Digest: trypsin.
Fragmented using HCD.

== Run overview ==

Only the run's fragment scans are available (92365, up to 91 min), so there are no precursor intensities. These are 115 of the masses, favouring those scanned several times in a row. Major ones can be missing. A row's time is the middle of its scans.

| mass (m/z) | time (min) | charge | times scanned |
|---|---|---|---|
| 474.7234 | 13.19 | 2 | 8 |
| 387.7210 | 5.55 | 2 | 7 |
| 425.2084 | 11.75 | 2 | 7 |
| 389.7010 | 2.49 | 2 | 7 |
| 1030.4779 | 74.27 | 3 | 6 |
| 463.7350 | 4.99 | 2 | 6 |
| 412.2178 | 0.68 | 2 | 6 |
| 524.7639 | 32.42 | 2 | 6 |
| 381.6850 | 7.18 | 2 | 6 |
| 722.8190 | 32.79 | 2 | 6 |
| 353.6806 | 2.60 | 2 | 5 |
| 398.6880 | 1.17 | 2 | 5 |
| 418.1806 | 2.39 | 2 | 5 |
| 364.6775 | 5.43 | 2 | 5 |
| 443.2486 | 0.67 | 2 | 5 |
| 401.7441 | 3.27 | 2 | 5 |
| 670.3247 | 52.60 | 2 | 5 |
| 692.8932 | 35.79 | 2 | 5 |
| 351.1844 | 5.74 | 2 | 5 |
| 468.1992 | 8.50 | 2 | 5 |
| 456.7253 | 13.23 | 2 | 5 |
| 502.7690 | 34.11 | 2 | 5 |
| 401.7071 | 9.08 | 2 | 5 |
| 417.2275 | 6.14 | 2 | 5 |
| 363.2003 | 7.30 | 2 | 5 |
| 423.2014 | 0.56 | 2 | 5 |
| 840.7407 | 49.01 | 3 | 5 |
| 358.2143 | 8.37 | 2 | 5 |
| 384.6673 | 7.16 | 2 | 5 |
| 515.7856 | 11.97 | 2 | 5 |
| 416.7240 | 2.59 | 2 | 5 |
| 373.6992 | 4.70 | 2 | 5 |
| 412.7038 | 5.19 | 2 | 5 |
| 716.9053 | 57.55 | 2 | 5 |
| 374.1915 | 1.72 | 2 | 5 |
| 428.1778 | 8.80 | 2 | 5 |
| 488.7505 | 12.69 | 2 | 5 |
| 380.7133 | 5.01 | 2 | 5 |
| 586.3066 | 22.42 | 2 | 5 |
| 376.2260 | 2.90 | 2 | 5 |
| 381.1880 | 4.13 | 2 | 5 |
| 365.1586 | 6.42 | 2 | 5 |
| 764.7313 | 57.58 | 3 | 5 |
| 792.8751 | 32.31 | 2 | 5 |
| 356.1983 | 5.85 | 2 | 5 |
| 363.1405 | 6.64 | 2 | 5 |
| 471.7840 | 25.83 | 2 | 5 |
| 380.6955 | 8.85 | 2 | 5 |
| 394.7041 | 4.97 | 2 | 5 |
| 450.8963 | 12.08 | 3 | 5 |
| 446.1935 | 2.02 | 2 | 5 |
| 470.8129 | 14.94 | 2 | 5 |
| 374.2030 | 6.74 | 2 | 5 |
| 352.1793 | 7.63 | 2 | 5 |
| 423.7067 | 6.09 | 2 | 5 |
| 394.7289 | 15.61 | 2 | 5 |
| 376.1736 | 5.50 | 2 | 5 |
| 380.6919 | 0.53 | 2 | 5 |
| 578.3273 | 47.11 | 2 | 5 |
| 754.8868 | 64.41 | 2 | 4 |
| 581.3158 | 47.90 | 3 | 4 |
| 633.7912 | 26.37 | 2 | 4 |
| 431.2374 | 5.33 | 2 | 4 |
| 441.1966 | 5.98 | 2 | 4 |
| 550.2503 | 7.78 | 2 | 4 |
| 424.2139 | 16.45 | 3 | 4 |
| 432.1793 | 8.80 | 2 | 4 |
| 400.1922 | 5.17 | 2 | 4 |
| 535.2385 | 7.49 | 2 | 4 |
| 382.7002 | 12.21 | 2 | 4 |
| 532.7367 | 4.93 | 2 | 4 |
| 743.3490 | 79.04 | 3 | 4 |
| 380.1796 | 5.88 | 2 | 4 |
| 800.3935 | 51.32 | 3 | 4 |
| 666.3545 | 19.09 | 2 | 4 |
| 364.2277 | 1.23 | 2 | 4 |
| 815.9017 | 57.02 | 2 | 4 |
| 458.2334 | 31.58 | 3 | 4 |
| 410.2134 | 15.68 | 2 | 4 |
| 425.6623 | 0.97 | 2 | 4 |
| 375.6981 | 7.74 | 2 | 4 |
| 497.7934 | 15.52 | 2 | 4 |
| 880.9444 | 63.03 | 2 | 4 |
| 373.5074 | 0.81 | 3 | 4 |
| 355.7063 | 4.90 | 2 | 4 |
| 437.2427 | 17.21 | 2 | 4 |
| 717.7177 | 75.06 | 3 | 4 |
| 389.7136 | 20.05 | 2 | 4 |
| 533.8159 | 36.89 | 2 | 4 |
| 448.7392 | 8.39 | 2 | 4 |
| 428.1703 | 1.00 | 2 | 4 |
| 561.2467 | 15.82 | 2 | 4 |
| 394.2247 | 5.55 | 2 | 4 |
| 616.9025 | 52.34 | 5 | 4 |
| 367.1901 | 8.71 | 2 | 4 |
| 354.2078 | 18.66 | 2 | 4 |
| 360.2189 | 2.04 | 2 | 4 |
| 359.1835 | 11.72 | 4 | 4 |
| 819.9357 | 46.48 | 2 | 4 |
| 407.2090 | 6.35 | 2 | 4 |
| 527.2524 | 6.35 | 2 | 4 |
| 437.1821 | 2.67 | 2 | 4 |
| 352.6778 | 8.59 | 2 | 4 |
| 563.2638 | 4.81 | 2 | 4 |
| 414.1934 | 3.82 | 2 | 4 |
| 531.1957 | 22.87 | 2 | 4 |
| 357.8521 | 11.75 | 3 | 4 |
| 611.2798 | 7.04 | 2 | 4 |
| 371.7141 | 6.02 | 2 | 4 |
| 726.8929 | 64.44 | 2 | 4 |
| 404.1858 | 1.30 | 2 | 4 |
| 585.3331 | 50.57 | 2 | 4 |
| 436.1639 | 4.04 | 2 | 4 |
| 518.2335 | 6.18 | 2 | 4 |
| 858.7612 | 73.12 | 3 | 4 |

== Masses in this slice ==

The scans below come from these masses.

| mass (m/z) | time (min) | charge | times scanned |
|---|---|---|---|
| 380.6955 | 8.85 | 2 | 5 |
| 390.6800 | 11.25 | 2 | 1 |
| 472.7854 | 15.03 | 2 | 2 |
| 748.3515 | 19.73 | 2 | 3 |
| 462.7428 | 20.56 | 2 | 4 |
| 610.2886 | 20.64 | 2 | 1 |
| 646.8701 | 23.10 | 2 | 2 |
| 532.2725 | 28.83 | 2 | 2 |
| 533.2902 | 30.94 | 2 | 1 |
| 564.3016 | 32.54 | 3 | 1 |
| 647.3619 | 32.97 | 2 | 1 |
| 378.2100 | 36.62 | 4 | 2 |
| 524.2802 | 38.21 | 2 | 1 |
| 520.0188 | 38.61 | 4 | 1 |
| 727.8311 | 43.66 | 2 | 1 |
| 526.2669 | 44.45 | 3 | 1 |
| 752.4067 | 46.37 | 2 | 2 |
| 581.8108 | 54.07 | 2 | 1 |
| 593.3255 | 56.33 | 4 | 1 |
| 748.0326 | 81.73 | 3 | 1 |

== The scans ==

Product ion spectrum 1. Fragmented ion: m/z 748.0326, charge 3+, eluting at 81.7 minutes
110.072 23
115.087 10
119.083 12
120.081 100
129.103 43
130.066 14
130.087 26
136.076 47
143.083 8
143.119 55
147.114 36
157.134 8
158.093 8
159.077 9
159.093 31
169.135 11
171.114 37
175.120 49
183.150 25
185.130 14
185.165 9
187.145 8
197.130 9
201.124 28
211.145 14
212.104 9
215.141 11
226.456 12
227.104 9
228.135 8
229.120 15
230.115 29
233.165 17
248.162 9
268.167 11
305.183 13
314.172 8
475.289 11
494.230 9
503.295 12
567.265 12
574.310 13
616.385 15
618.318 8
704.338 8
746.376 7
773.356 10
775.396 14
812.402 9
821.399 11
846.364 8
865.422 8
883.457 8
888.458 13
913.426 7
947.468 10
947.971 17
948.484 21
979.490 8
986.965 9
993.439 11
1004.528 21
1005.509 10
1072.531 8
Best match: VADDLSPSIVFIDEIDAVGTK, carrying a calcium ion in place of two protons (+37.947 Da) at an undetermined site
Confidence: about even
What each peak is: 147.114 [y1], 248.162 [y2], 305.183 [y3], 475.289 [y5], 171.114 [b2], 129.103 [y1-H2O], 130.087 [y1-NH3], 812.402 [y15-H2O++], 143.119 [a2], 228.135 [internal-AVG], 120.081 [imm F]

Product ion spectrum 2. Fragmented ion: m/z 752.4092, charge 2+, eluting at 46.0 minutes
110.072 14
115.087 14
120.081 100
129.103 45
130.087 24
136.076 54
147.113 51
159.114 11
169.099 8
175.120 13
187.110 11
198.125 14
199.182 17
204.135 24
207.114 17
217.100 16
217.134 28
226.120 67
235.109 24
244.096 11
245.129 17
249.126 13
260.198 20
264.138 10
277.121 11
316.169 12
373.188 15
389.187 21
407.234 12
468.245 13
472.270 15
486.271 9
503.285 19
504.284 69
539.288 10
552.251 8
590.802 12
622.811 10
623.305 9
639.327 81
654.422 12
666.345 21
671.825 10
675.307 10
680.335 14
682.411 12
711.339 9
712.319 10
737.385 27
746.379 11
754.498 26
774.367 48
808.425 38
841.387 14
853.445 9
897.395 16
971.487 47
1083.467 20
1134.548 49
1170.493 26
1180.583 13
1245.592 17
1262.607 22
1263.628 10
Best match: LLPPTESYVPPYK
Confidence: highly likely
What each peak is: 147.113 [y1], 407.234 [y3], 504.284 [y4], 853.445 [y7], 1180.583 [y10], 590.802 [y10++], 639.327 [y11++], 129.103 [y1-H2O], 130.087 [y1-NH3], 486.271 [y4-H2O], 199.182 [a2], 136.076 [imm Y]
Likely interfering peptide: FSVSGEGEGDATYGK (2+, m/z 752.33): 204.135 [y2], 235.109 [b2], 468.245 [y4], 539.288 [y5], 711.339 [y7], 897.395 [y9], 1083.467 [y11], 1170.493 [y12]

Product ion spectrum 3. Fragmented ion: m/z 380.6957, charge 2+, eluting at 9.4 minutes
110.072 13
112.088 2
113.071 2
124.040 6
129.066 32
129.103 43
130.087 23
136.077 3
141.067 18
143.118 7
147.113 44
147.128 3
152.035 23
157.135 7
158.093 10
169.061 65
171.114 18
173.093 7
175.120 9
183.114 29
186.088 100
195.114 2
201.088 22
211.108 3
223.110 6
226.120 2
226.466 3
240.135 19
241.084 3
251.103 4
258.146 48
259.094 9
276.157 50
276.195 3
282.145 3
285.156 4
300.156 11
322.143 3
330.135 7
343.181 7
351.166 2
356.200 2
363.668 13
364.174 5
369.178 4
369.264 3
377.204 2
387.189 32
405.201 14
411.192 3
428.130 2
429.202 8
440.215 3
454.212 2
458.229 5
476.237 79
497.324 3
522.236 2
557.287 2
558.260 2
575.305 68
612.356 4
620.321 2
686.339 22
Best match: GQVAEEK
Confidence: highly likely
What each peak is: 147.113 [y1], 276.157 [y2], 405.201 [y3], 476.237 [y4], 575.305 [y5], 186.088 [b2], 285.156 [b3], 129.103 [y1-H2O], 130.087 [y1-NH3], 258.146 [y2-H2O], 387.189 [y3-H2O], 458.229 [y4-H2O], 686.339 [y6-NH3], 343.181 [y6-H2O++], 169.061 [b2-NH3], 158.093 [a2], 143.118 [internal-VA-CO], 171.114 [internal-VA], 173.093 [internal-AE-CO], 201.088 [internal-AE], 241.084 [internal-EE-H2O], 259.094 [internal-EE], 282.145 [internal-VAE-H2O], 300.156 [internal-VAE], 429.202 [internal-VAEE]

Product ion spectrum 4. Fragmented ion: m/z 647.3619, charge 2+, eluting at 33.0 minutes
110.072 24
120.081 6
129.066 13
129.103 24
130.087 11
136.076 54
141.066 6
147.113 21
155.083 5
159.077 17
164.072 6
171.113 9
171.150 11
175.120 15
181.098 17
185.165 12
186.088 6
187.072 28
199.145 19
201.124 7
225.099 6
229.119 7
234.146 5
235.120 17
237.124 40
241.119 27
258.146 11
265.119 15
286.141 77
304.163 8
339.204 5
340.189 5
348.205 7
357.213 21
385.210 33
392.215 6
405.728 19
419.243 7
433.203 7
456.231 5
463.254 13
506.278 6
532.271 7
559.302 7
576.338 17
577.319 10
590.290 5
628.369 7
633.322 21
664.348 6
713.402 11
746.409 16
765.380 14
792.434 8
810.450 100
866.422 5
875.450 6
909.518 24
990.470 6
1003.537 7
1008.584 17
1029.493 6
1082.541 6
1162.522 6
Best match: N[+0.9840]AVVVPHIASASK
Confidence: almost certain
What each peak is: 147.113 [y1], 234.146 [y2], 392.215 [y4], 463.254 [y5], 576.338 [y6], 713.402 [y7], 810.450 [y8], 405.728 [y8++], 909.518 [y9], 1008.584 [y10], 187.072 [b2], 286.141 [b3], 385.210 [b4], 129.103 [y1-H2O], 130.087 [y1-NH3], 792.434 [y8-H2O], 159.077 [a2], 258.146 [a3], 357.213 [a4], 171.113 [internal-AV], 171.150 [internal-VV-CO], 199.145 [internal-VV], 235.120 [internal-PH], 348.205 [internal-PHI], 419.243 [internal-PHIA], 506.278 [internal-PHIAS], 110.072 [imm H]

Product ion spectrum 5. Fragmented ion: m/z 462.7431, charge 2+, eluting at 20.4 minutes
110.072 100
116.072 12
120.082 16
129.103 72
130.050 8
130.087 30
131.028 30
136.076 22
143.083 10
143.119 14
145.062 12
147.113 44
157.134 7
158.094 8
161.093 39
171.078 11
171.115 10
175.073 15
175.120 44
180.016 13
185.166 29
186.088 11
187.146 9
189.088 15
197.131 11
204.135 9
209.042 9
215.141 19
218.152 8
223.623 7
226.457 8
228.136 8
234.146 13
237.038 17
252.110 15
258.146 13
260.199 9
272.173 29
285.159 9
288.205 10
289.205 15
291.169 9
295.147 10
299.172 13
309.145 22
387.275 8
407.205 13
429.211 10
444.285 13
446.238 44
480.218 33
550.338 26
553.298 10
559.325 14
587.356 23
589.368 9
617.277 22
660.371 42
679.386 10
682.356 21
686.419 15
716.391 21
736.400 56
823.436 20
Best match: TSGEYLVR
Confidence: almost certain
What each peak is: 175.120 [y1], 387.275 [y3], 550.338 [y4], 679.386 [y5], 736.400 [y6], 823.436 [y7], 189.088 [b2], 158.094 [y1-NH3], 171.078 [b2-H2O], 161.093 [a2], 136.076 [imm Y]

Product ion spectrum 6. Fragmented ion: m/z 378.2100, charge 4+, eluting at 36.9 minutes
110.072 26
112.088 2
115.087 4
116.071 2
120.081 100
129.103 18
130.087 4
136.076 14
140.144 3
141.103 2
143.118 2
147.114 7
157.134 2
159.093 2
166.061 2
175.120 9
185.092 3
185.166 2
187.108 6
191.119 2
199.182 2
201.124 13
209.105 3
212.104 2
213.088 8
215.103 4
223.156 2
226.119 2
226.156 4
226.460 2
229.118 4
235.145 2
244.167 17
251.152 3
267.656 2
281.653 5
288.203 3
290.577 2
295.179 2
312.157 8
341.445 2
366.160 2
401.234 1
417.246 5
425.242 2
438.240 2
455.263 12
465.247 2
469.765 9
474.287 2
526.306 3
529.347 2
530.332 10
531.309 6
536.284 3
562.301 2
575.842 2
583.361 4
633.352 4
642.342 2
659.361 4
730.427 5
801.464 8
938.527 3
Best match: FPDVIHAFKPNPK
Confidence: almost certain
What each peak is: 147.114 [y1], 244.167 [y2], 455.263 [y4], 583.361 [y5], 730.427 [y6], 801.464 [y7], 401.234 [y7++], 938.527 [y8], 469.765 [y8++], 526.306 [y9++], 575.842 [y10++], 633.352 [y11++], 341.445 [y12++++], 129.103 [y1-H2O], 130.087 [y1-NH3], 226.156 [y2-H2O], 438.240 [y4-NH3], 185.092 [internal-PD-CO], 187.108 [internal-DV-CO], 209.105 [internal-HA], 212.104 [internal-PN], 213.088 [internal-PD], 215.103 [internal-DV], 223.156 [internal-IH-CO], 251.152 [internal-IH], 312.157 [internal-PDV], 425.242 [internal-PDVI], 465.247 [internal-DVIH], 562.301 [internal-PDVIH], 110.072 [imm H], 120.081 [imm F]

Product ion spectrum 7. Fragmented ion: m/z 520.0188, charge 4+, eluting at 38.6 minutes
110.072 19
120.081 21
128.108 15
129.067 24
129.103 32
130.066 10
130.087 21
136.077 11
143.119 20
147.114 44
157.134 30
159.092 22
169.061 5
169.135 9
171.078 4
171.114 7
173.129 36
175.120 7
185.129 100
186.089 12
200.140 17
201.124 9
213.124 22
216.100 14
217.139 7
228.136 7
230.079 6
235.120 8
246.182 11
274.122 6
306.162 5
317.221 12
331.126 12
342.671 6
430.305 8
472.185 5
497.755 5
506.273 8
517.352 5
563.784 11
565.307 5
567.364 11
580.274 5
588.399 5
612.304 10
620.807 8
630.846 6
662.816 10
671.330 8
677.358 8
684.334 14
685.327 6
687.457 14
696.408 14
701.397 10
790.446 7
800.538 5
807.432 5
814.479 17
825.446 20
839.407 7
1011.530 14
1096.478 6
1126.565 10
Best match: VAPEVSRDPHLFAYSFNK
Confidence: about even
What each peak is: 147.114 [y1], 1126.565 [y9], 563.784 [y9++], 612.304 [y10++], 171.114 [b2], 129.103 [y1-H2O], 130.087 [y1-NH3], 565.307 [b6-H2O], 143.119 [a2], 684.334 [internal-PEVSRD], 110.072 [imm H], 120.081 [imm F], 136.077 [imm Y]

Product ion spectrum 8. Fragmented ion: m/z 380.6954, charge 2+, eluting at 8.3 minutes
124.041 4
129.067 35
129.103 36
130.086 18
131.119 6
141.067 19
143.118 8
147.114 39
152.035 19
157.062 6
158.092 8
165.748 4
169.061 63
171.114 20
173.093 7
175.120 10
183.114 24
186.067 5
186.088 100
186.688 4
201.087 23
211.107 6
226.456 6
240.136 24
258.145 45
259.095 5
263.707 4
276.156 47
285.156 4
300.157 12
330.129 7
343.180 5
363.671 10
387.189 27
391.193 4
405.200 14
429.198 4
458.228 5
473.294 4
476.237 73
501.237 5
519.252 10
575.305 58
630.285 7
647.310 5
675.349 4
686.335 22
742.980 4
Same precursor as scan 3. The peaks in common include that scan's b2, b3, y1, y2, y3, y4 and y5.
Best match: GQVAEEK
Confidence: more likely than not
What each peak is: 147.114 [y1], 276.156 [y2], 405.200 [y3], 476.237 [y4], 575.305 [y5], 186.088 [b2], 285.156 [b3], 129.103 [y1-H2O], 130.086 [y1-NH3], 258.145 [y2-H2O], 387.189 [y3-H2O], 458.228 [y4-H2O], 686.335 [y6-NH3], 343.180 [y6-H2O++], 169.061 [b2-NH3], 158.092 [a2], 143.118 [internal-VA-CO], 171.114 [internal-VA], 173.093 [internal-AE-CO], 201.087 [internal-AE], 259.095 [internal-EE], 300.157 [internal-VAE], 330.129 [internal-AEE], 429.198 [internal-VAEE]

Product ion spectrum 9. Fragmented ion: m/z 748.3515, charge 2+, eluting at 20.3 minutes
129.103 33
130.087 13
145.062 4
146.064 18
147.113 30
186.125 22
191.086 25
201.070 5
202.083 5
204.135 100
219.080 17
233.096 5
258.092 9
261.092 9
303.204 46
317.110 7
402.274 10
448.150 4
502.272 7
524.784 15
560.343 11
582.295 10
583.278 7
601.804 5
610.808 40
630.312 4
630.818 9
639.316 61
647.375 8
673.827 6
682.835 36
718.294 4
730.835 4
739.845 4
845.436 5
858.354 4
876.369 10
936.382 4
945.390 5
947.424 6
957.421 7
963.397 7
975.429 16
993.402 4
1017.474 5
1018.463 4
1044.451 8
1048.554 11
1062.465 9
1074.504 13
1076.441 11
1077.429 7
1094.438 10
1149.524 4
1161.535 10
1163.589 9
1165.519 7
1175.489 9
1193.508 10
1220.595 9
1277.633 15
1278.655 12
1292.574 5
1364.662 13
Best match: unknown

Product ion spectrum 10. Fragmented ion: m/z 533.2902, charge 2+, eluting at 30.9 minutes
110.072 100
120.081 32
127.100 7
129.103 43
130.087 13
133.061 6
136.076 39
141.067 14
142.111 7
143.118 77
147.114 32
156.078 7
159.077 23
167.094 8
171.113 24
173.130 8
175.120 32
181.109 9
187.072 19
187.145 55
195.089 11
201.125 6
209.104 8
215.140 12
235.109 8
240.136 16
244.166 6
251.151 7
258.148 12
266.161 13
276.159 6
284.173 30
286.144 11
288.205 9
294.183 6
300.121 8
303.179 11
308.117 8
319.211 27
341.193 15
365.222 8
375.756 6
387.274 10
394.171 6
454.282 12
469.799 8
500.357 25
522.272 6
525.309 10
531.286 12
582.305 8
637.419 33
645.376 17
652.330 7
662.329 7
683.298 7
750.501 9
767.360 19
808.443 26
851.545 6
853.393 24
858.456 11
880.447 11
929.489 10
Best match: GSIYTFLHK
Confidence: almost certain
What each peak is: 147.114 [y1], 284.173 [y2], 645.376 [y5], 808.443 [y6], 258.148 [b3], 129.103 [y1-H2O], 130.087 [y1-NH3], 266.161 [y2-H2O], 240.136 [b3-H2O], 110.072 [imm H], 120.081 [imm F], 136.076 [imm Y]
Likely interfering peptide: GELDDTAAFK (2+, m/z 533.76): 187.072 [b2], 294.183 [y2], 365.222 [y3], 652.330 [y6], 767.360 [y7], 880.447 [y8]

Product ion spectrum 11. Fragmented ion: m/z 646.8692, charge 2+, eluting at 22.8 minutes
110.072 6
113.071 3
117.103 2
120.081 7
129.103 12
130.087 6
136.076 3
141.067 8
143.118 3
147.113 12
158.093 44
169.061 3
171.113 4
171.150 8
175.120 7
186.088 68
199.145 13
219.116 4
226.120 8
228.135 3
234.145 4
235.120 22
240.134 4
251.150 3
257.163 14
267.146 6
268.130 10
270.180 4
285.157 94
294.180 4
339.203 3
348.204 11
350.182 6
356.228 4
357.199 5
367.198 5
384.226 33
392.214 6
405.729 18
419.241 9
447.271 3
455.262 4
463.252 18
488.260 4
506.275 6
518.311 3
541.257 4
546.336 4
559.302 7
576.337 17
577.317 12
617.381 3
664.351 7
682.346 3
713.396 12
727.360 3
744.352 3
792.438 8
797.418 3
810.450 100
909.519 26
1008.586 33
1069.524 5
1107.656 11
Against scan 4, this peptide measures about 0.99 Da lighter. Shared peaks include that scan's y4, y5, y6, y7, y8, y8++, y9 and y10. Shifted by that mass: scan 4's b2 to 186.088, b3 to 285.157, b4 to 384.226.
Best match: NAVVVPHIASASK
Confidence: almost certain
What each peak is: 147.113 [y1], 234.145 [y2], 392.214 [y4], 463.252 [y5], 576.337 [y6], 713.396 [y7], 357.199 [y7++], 810.450 [y8], 405.729 [y8++], 909.519 [y9], 455.262 [y9++], 1008.586 [y10], 1107.656 [y11], 186.088 [b2], 285.157 [b3], 384.226 [b4], 129.103 [y1-H2O], 130.087 [y1-NH3], 792.438 [y8-H2O], 169.061 [b2-NH3], 267.146 [b3-H2O], 268.130 [b3-NH3], 367.198 [b4-NH3], 158.093 [a2], 257.163 [a3], 356.228 [a4], 143.118 [internal-AV-CO], 171.113 [internal-AV], 171.150 [internal-VV-CO], 199.145 [internal-VV], 235.120 [internal-PH], 251.150 [internal-HI], 270.180 [internal-AVV], 348.204 [internal-PHI], 419.241 [internal-PHIA], 447.271 [internal-VPHI], 506.275 [internal-PHIAS], 110.072 [imm H]

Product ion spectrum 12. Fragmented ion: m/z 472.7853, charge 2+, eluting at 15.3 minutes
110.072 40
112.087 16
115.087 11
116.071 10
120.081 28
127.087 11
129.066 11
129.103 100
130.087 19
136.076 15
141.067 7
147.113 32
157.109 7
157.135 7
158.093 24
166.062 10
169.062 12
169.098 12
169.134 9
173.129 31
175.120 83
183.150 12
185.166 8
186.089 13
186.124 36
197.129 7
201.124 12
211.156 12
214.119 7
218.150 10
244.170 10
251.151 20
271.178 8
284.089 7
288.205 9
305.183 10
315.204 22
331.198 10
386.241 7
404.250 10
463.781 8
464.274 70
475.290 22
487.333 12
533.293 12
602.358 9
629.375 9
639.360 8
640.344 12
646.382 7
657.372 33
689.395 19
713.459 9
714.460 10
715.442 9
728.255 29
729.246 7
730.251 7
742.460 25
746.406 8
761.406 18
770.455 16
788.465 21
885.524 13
Best match: RVNLSSIR
Confidence: almost certain
What each peak is: 175.120 [y1], 288.205 [y2], 689.395 [y6], 788.465 [y7], 657.372 [b6], 770.455 [b7], 157.109 [y1-H2O], 158.093 [y1-NH3], 271.178 [y2-NH3], 639.360 [b6-H2O], 640.344 [b6-NH3], 629.375 [a6], 742.460 [a7], 463.781 [prec-H2O++], 464.274 [prec-NH3++], 112.087 [imm R-NH3]

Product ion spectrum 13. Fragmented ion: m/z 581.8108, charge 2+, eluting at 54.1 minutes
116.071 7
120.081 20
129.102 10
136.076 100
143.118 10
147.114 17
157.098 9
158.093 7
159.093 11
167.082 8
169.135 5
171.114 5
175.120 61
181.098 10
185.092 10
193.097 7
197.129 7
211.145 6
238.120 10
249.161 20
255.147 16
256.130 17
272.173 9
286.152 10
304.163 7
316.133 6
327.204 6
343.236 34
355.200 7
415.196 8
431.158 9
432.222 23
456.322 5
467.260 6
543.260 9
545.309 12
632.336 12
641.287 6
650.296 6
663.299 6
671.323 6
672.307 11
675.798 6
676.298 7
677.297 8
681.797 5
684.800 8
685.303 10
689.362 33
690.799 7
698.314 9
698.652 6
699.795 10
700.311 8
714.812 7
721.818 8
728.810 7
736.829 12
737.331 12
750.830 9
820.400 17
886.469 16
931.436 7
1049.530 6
Best match: IYDEWLPVK
Confidence: almost certain
What each peak is: 147.114 [y1], 343.236 [y3], 456.322 [y4], 886.469 [y7], 1049.530 [y8], 820.400 [b6], 129.102 [y1-H2O], 249.161 [a2], 431.158 [internal-DEW], 136.076 [imm Y], 159.093 [imm W]

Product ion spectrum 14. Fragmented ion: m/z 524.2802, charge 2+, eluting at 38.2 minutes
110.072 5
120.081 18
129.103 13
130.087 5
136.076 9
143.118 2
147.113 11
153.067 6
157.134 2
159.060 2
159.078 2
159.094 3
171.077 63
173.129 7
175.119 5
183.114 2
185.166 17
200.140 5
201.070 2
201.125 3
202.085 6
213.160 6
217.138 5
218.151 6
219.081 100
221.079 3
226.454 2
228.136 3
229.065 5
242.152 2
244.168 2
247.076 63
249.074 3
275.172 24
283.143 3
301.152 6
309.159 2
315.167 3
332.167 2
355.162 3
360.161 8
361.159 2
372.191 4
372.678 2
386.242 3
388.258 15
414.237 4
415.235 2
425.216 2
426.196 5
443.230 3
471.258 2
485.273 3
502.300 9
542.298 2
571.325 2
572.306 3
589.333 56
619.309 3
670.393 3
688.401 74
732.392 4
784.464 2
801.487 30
Best match: DMIVSNLGAK
Confidence: almost certain
What each peak is: 147.113 [y1], 218.151 [y2], 275.172 [y3], 388.258 [y4], 502.300 [y5], 589.333 [y6], 688.401 [y7], 801.487 [y8], 247.076 [b2], 360.161 [b3], 129.103 [y1-H2O], 130.087 [y1-NH3], 200.140 [y2-H2O], 201.125 [y2-NH3], 485.273 [y5-NH3], 571.325 [y6-H2O], 572.306 [y6-NH3], 670.393 [y7-H2O], 784.464 [y8-NH3], 229.065 [b2-H2O], 219.081 [a2], 332.167 [a3], 185.166 [internal-IV-CO], 202.085 [internal-SN], 213.160 [internal-IV], 228.136 [internal-NL], 242.152 [internal-LGA], 283.143 [internal-VSN-H2O], 301.152 [internal-VSN], 315.167 [internal-SNL], 372.191 [internal-SNLG], 414.237 [internal-IVSN]

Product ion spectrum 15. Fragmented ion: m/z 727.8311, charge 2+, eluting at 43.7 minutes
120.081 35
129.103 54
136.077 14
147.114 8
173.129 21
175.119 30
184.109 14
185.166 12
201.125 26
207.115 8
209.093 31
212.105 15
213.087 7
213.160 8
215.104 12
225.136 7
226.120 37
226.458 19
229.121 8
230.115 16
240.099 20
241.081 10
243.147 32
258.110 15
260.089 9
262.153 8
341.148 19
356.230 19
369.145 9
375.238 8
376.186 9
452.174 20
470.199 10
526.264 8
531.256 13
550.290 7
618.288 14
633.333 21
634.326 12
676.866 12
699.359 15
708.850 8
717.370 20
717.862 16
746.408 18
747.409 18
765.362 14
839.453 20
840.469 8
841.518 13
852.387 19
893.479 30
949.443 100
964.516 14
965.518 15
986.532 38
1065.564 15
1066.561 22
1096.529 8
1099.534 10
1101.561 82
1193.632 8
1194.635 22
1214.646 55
Best match: VDGSFPSFSPSGDR
Confidence: almost certain
What each peak is: 175.119 [y1], 531.256 [y5], 618.288 [y6], 765.362 [y7], 852.387 [y8], 949.443 [y9], 215.104 [b2], 341.148 [b4-H2O], 260.089 [internal-DGS], 120.081 [imm F]

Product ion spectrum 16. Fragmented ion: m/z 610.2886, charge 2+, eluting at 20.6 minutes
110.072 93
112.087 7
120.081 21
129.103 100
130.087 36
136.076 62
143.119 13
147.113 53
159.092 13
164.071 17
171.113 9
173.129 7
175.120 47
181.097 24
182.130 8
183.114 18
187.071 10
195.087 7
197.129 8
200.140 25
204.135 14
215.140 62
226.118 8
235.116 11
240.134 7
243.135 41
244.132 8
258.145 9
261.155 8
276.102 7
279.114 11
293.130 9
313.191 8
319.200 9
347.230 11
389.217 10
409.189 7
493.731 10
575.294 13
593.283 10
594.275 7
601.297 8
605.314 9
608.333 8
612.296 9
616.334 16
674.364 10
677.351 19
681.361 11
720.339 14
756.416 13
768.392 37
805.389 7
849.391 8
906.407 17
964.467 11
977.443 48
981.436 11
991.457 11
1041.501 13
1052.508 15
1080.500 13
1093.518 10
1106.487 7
Best match: LEAGEDEESLK
Confidence: almost certain
What each peak is: 147.113 [y1], 347.230 [y3], 605.314 [y5], 720.339 [y6], 849.391 [y7], 906.407 [y8], 977.443 [y9], 1106.487 [y10], 243.135 [b2], 129.103 [y1-H2O], 130.087 [y1-NH3], 215.140 [a2]

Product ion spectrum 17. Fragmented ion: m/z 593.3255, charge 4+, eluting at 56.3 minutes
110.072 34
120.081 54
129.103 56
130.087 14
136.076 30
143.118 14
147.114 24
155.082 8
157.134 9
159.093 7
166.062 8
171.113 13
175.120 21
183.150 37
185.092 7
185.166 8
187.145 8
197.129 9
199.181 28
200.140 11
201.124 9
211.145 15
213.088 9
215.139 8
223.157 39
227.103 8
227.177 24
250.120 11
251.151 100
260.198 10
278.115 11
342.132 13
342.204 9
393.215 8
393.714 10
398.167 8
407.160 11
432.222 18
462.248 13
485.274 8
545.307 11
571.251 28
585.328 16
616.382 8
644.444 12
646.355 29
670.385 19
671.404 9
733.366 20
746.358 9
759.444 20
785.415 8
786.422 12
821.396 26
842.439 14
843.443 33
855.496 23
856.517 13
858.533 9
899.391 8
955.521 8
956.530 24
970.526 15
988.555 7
Best match: LHPGGPFDPLGLAKDPDQAAILK
Confidence: highly likely
What each peak is: 147.114 [y1], 260.198 [y2], 187.145 [y3++], 855.496 [y8], 970.526 [y9], 585.328 [y11++], 670.385 [y13++], 251.151 [b2], 462.248 [b5], 821.396 [b8], 129.103 [y1-H2O], 130.087 [y1-NH3], 223.157 [a2], 571.251 [internal-PGGPFD], 110.072 [imm H], 120.081 [imm F]

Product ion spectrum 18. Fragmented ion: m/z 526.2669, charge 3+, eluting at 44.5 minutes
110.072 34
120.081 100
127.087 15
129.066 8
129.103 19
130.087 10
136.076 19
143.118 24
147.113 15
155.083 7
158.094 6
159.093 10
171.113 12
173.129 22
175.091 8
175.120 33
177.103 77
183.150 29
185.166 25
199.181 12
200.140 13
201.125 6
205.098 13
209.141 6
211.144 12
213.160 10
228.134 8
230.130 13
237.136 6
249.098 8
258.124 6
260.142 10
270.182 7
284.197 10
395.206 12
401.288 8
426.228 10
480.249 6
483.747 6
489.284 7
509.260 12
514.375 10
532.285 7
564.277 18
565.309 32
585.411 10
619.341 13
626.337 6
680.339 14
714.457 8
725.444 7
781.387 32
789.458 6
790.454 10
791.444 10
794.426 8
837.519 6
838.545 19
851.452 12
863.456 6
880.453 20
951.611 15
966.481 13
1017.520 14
Best match: GFNLQHVTDGLYGR
Confidence: almost certain
What each peak is: 175.120 [y1], 395.206 [y3], 565.309 [y5], 680.339 [y6], 781.387 [y7], 880.453 [y8], 1017.520 [y9], 509.260 [y9++], 205.098 [b2], 158.094 [y1-NH3], 564.277 [y10-H2O++], 177.103 [a2], 143.118 [internal-GL-CO], 171.113 [internal-GL], 173.129 [internal-VT-CO], 200.140 [internal-NL-CO], 201.125 [internal-VT], 209.141 [internal-HV-CO], 228.134 [internal-NL], 237.136 [internal-HV], 110.072 [imm H], 120.081 [imm F], 136.076 [imm Y]

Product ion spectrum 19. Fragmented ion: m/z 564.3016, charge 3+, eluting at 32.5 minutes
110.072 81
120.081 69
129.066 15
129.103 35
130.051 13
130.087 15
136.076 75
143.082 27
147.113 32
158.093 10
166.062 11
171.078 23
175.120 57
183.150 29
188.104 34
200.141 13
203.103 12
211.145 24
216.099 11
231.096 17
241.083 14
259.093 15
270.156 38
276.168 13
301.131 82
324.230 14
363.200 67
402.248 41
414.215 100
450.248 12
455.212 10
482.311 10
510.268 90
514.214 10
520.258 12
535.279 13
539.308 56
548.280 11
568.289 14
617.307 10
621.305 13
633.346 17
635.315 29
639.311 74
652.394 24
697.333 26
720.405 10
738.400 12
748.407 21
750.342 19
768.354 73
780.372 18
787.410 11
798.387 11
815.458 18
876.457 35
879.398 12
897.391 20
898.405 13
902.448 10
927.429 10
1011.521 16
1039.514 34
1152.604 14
Best match: NTPILLHDHNEFLK
Confidence: highly likely
What each peak is: 147.113 [y1], 787.410 [y6], 902.448 [y7], 1039.514 [y8], 520.258 [y8++], 633.346 [y10++], 738.400 [y12++], 216.099 [b2], 539.308 [b5], 652.394 [b6], 129.103 [y1-H2O], 130.087 [y1-NH3], 568.289 [y9-NH3++], 188.104 [a2], 324.230 [internal-PIL], 110.072 [imm H], 120.081 [imm F]
Likely interfering peptide: RVEYSLQYIHGIGR (3+, m/z 564.31): 175.120 [y1], 402.248 [y4], 635.315 [b5], 748.407 [b6], 815.458 [y7], 876.457 [b7], 1152.604 [b9]

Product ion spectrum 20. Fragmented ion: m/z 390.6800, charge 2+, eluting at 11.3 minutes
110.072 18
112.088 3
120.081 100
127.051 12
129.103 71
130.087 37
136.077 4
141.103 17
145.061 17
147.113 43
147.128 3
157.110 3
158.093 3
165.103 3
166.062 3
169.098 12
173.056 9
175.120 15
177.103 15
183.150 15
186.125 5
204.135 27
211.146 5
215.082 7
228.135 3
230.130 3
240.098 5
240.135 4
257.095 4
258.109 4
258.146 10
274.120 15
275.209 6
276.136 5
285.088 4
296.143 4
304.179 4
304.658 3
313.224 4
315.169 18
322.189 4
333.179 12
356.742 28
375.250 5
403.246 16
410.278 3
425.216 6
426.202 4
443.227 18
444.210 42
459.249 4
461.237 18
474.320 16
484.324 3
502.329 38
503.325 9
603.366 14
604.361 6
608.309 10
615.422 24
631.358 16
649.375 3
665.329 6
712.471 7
Best match: DGFQEGK
Confidence: almost certain
What each peak is: 147.113 [y1], 204.135 [y2], 333.179 [y3], 461.237 [y4], 608.309 [y5], 304.658 [y5++], 665.329 [y6], 173.056 [b2], 129.103 [y1-H2O], 130.087 [y1-NH3], 186.125 [y2-H2O], 315.169 [y3-H2O], 443.227 [y4-H2O], 444.210 [y4-NH3], 296.143 [y5-NH3++], 145.061 [a2], 240.098 [internal-QE-H2O], 258.109 [internal-QE], 276.136 [internal-FQ], 120.081 [imm F]

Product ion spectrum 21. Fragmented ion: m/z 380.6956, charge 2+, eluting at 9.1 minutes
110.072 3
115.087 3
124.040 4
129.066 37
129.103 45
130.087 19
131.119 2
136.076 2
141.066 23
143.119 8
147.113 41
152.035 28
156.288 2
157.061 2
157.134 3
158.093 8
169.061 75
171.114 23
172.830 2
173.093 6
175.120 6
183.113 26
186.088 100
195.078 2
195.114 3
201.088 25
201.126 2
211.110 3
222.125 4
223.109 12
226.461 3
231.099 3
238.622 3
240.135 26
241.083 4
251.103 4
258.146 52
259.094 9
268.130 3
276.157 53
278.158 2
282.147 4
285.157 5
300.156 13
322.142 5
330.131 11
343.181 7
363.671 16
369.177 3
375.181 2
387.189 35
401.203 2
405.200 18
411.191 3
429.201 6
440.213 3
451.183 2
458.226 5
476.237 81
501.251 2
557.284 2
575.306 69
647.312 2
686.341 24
The same precursor as scan 3 and at about the same time. The peaks in common include scan 3's b2, b3, y1, y2, y3, y4 and y5.
Best match: GQVAEEK
Confidence: more likely than not
What each peak is: 147.113 [y1], 276.157 [y2], 405.200 [y3], 476.237 [y4], 238.622 [y4++], 575.306 [y5], 186.088 [b2], 285.157 [b3], 129.103 [y1-H2O], 130.087 [y1-NH3], 258.146 [y2-H2O], 387.189 [y3-H2O], 458.226 [y4-H2O], 686.341 [y6-NH3], 343.181 [y6-H2O++], 169.061 [b2-NH3], 268.130 [b3-NH3], 158.093 [a2], 143.119 [internal-VA-CO], 171.114 [internal-VA], 173.093 [internal-AE-CO], 201.088 [internal-AE], 231.099 [internal-EE-CO], 241.083 [internal-EE-H2O], 259.094 [internal-EE], 282.147 [internal-VAE-H2O], 300.156 [internal-VAE], 330.131 [internal-AEE], 429.201 [internal-VAEE]

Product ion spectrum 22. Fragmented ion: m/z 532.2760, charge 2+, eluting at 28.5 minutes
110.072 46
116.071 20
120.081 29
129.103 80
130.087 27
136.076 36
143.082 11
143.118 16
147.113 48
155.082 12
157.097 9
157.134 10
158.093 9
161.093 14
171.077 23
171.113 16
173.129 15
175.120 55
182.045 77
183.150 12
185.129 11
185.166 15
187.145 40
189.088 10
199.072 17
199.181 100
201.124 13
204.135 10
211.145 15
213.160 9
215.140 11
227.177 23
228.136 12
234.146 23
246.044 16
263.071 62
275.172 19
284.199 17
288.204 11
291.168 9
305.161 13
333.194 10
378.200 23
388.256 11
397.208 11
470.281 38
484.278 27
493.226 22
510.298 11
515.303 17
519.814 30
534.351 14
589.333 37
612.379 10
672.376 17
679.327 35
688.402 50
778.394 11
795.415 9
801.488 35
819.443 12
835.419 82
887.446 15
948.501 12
Relative to scan 14, the neutral mass is about 15.99 Da heavier. Shared peaks include scan 14's y1, y3, y4, y6, y7 and y8. Shifted by that mass: that scan's b2 to 263.071.
Best match: DM[+15.9949]IVSNLGAK
Confidence: almost certain
What each peak is: 147.113 [y1], 275.172 [y3], 388.256 [y4], 589.333 [y6], 688.402 [y7], 801.488 [y8], 263.071 [b2], 129.103 [y1-H2O], 130.087 [y1-NH3], 201.124 [y2-NH3], 199.072 [b2-CH4SO]

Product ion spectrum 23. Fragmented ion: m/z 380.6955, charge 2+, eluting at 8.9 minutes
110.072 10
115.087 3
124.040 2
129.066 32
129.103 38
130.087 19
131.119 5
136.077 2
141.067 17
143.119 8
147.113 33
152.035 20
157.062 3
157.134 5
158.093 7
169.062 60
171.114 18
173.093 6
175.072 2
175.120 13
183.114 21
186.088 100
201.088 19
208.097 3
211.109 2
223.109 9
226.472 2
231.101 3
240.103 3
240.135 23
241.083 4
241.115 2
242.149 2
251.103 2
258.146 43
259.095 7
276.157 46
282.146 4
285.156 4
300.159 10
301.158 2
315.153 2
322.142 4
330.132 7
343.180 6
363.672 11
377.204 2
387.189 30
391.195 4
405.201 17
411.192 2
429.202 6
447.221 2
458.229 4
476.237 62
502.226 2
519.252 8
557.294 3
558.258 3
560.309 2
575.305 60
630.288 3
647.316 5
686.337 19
Same precursor as scan 3. Shared peaks include that scan's b2, b3, y1, y2, y3, y4 and y5.
Best match: GQVAEEK
Confidence: more likely than not
What each peak is: 147.113 [y1], 276.157 [y2], 405.201 [y3], 476.237 [y4], 575.305 [y5], 186.088 [b2], 285.156 [b3], 129.103 [y1-H2O], 130.087 [y1-NH3], 258.146 [y2-H2O], 387.189 [y3-H2O], 458.229 [y4-H2O], 557.294 [y5-H2O], 686.337 [y6-NH3], 343.180 [y6-H2O++], 169.062 [b2-NH3], 158.093 [a2], 143.119 [internal-VA-CO], 171.114 [internal-VA], 173.093 [internal-AE-CO], 201.088 [internal-AE], 241.083 [internal-EE-H2O], 259.095 [internal-EE], 282.146 [internal-VAE-H2O], 300.159 [internal-VAE], 330.132 [internal-AEE], 429.202 [internal-VAEE]

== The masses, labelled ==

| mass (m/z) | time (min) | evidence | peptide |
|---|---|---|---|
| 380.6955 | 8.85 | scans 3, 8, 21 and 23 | GQVAEEK |
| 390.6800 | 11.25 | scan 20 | DGFQEGK |
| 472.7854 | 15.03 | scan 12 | RVNLSSIR |
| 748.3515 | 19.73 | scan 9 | unlabelled |
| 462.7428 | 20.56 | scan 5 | TSGEYLVR |
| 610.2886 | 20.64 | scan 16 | LEAGEDEESLK |
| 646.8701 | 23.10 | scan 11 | NAVVVPHIASASK |
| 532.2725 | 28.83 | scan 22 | DM[+15.9949]IVSNLGAK |
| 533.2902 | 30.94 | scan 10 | GSIYTFLHK |
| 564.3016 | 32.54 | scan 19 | NTPILLHDHNEFLK |
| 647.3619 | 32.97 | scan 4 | N[+0.9840]AVVVPHIASASK |
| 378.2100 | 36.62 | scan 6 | FPDVIHAFKPNPK |
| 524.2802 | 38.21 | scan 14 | DMIVSNLGAK |
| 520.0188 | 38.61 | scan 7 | VAPEVSRDPHLFAYSFNK (uncertain) |
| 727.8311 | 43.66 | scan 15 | VDGSFPSFSPSGDR |
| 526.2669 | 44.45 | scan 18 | GFNLQHVTDGLYGR |
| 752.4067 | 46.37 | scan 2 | LLPPTESYVPPYK |
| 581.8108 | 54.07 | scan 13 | IYDEWLPVK |
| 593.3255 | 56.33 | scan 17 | LHPGGPFDPLGLAKDPDQAAILK |
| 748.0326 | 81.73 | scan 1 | VADDLSPSIVFIDEIDAVGTK and a calcium ion in place of two protons (+37.947 Da), position not fixed by the fragments (only a guess) |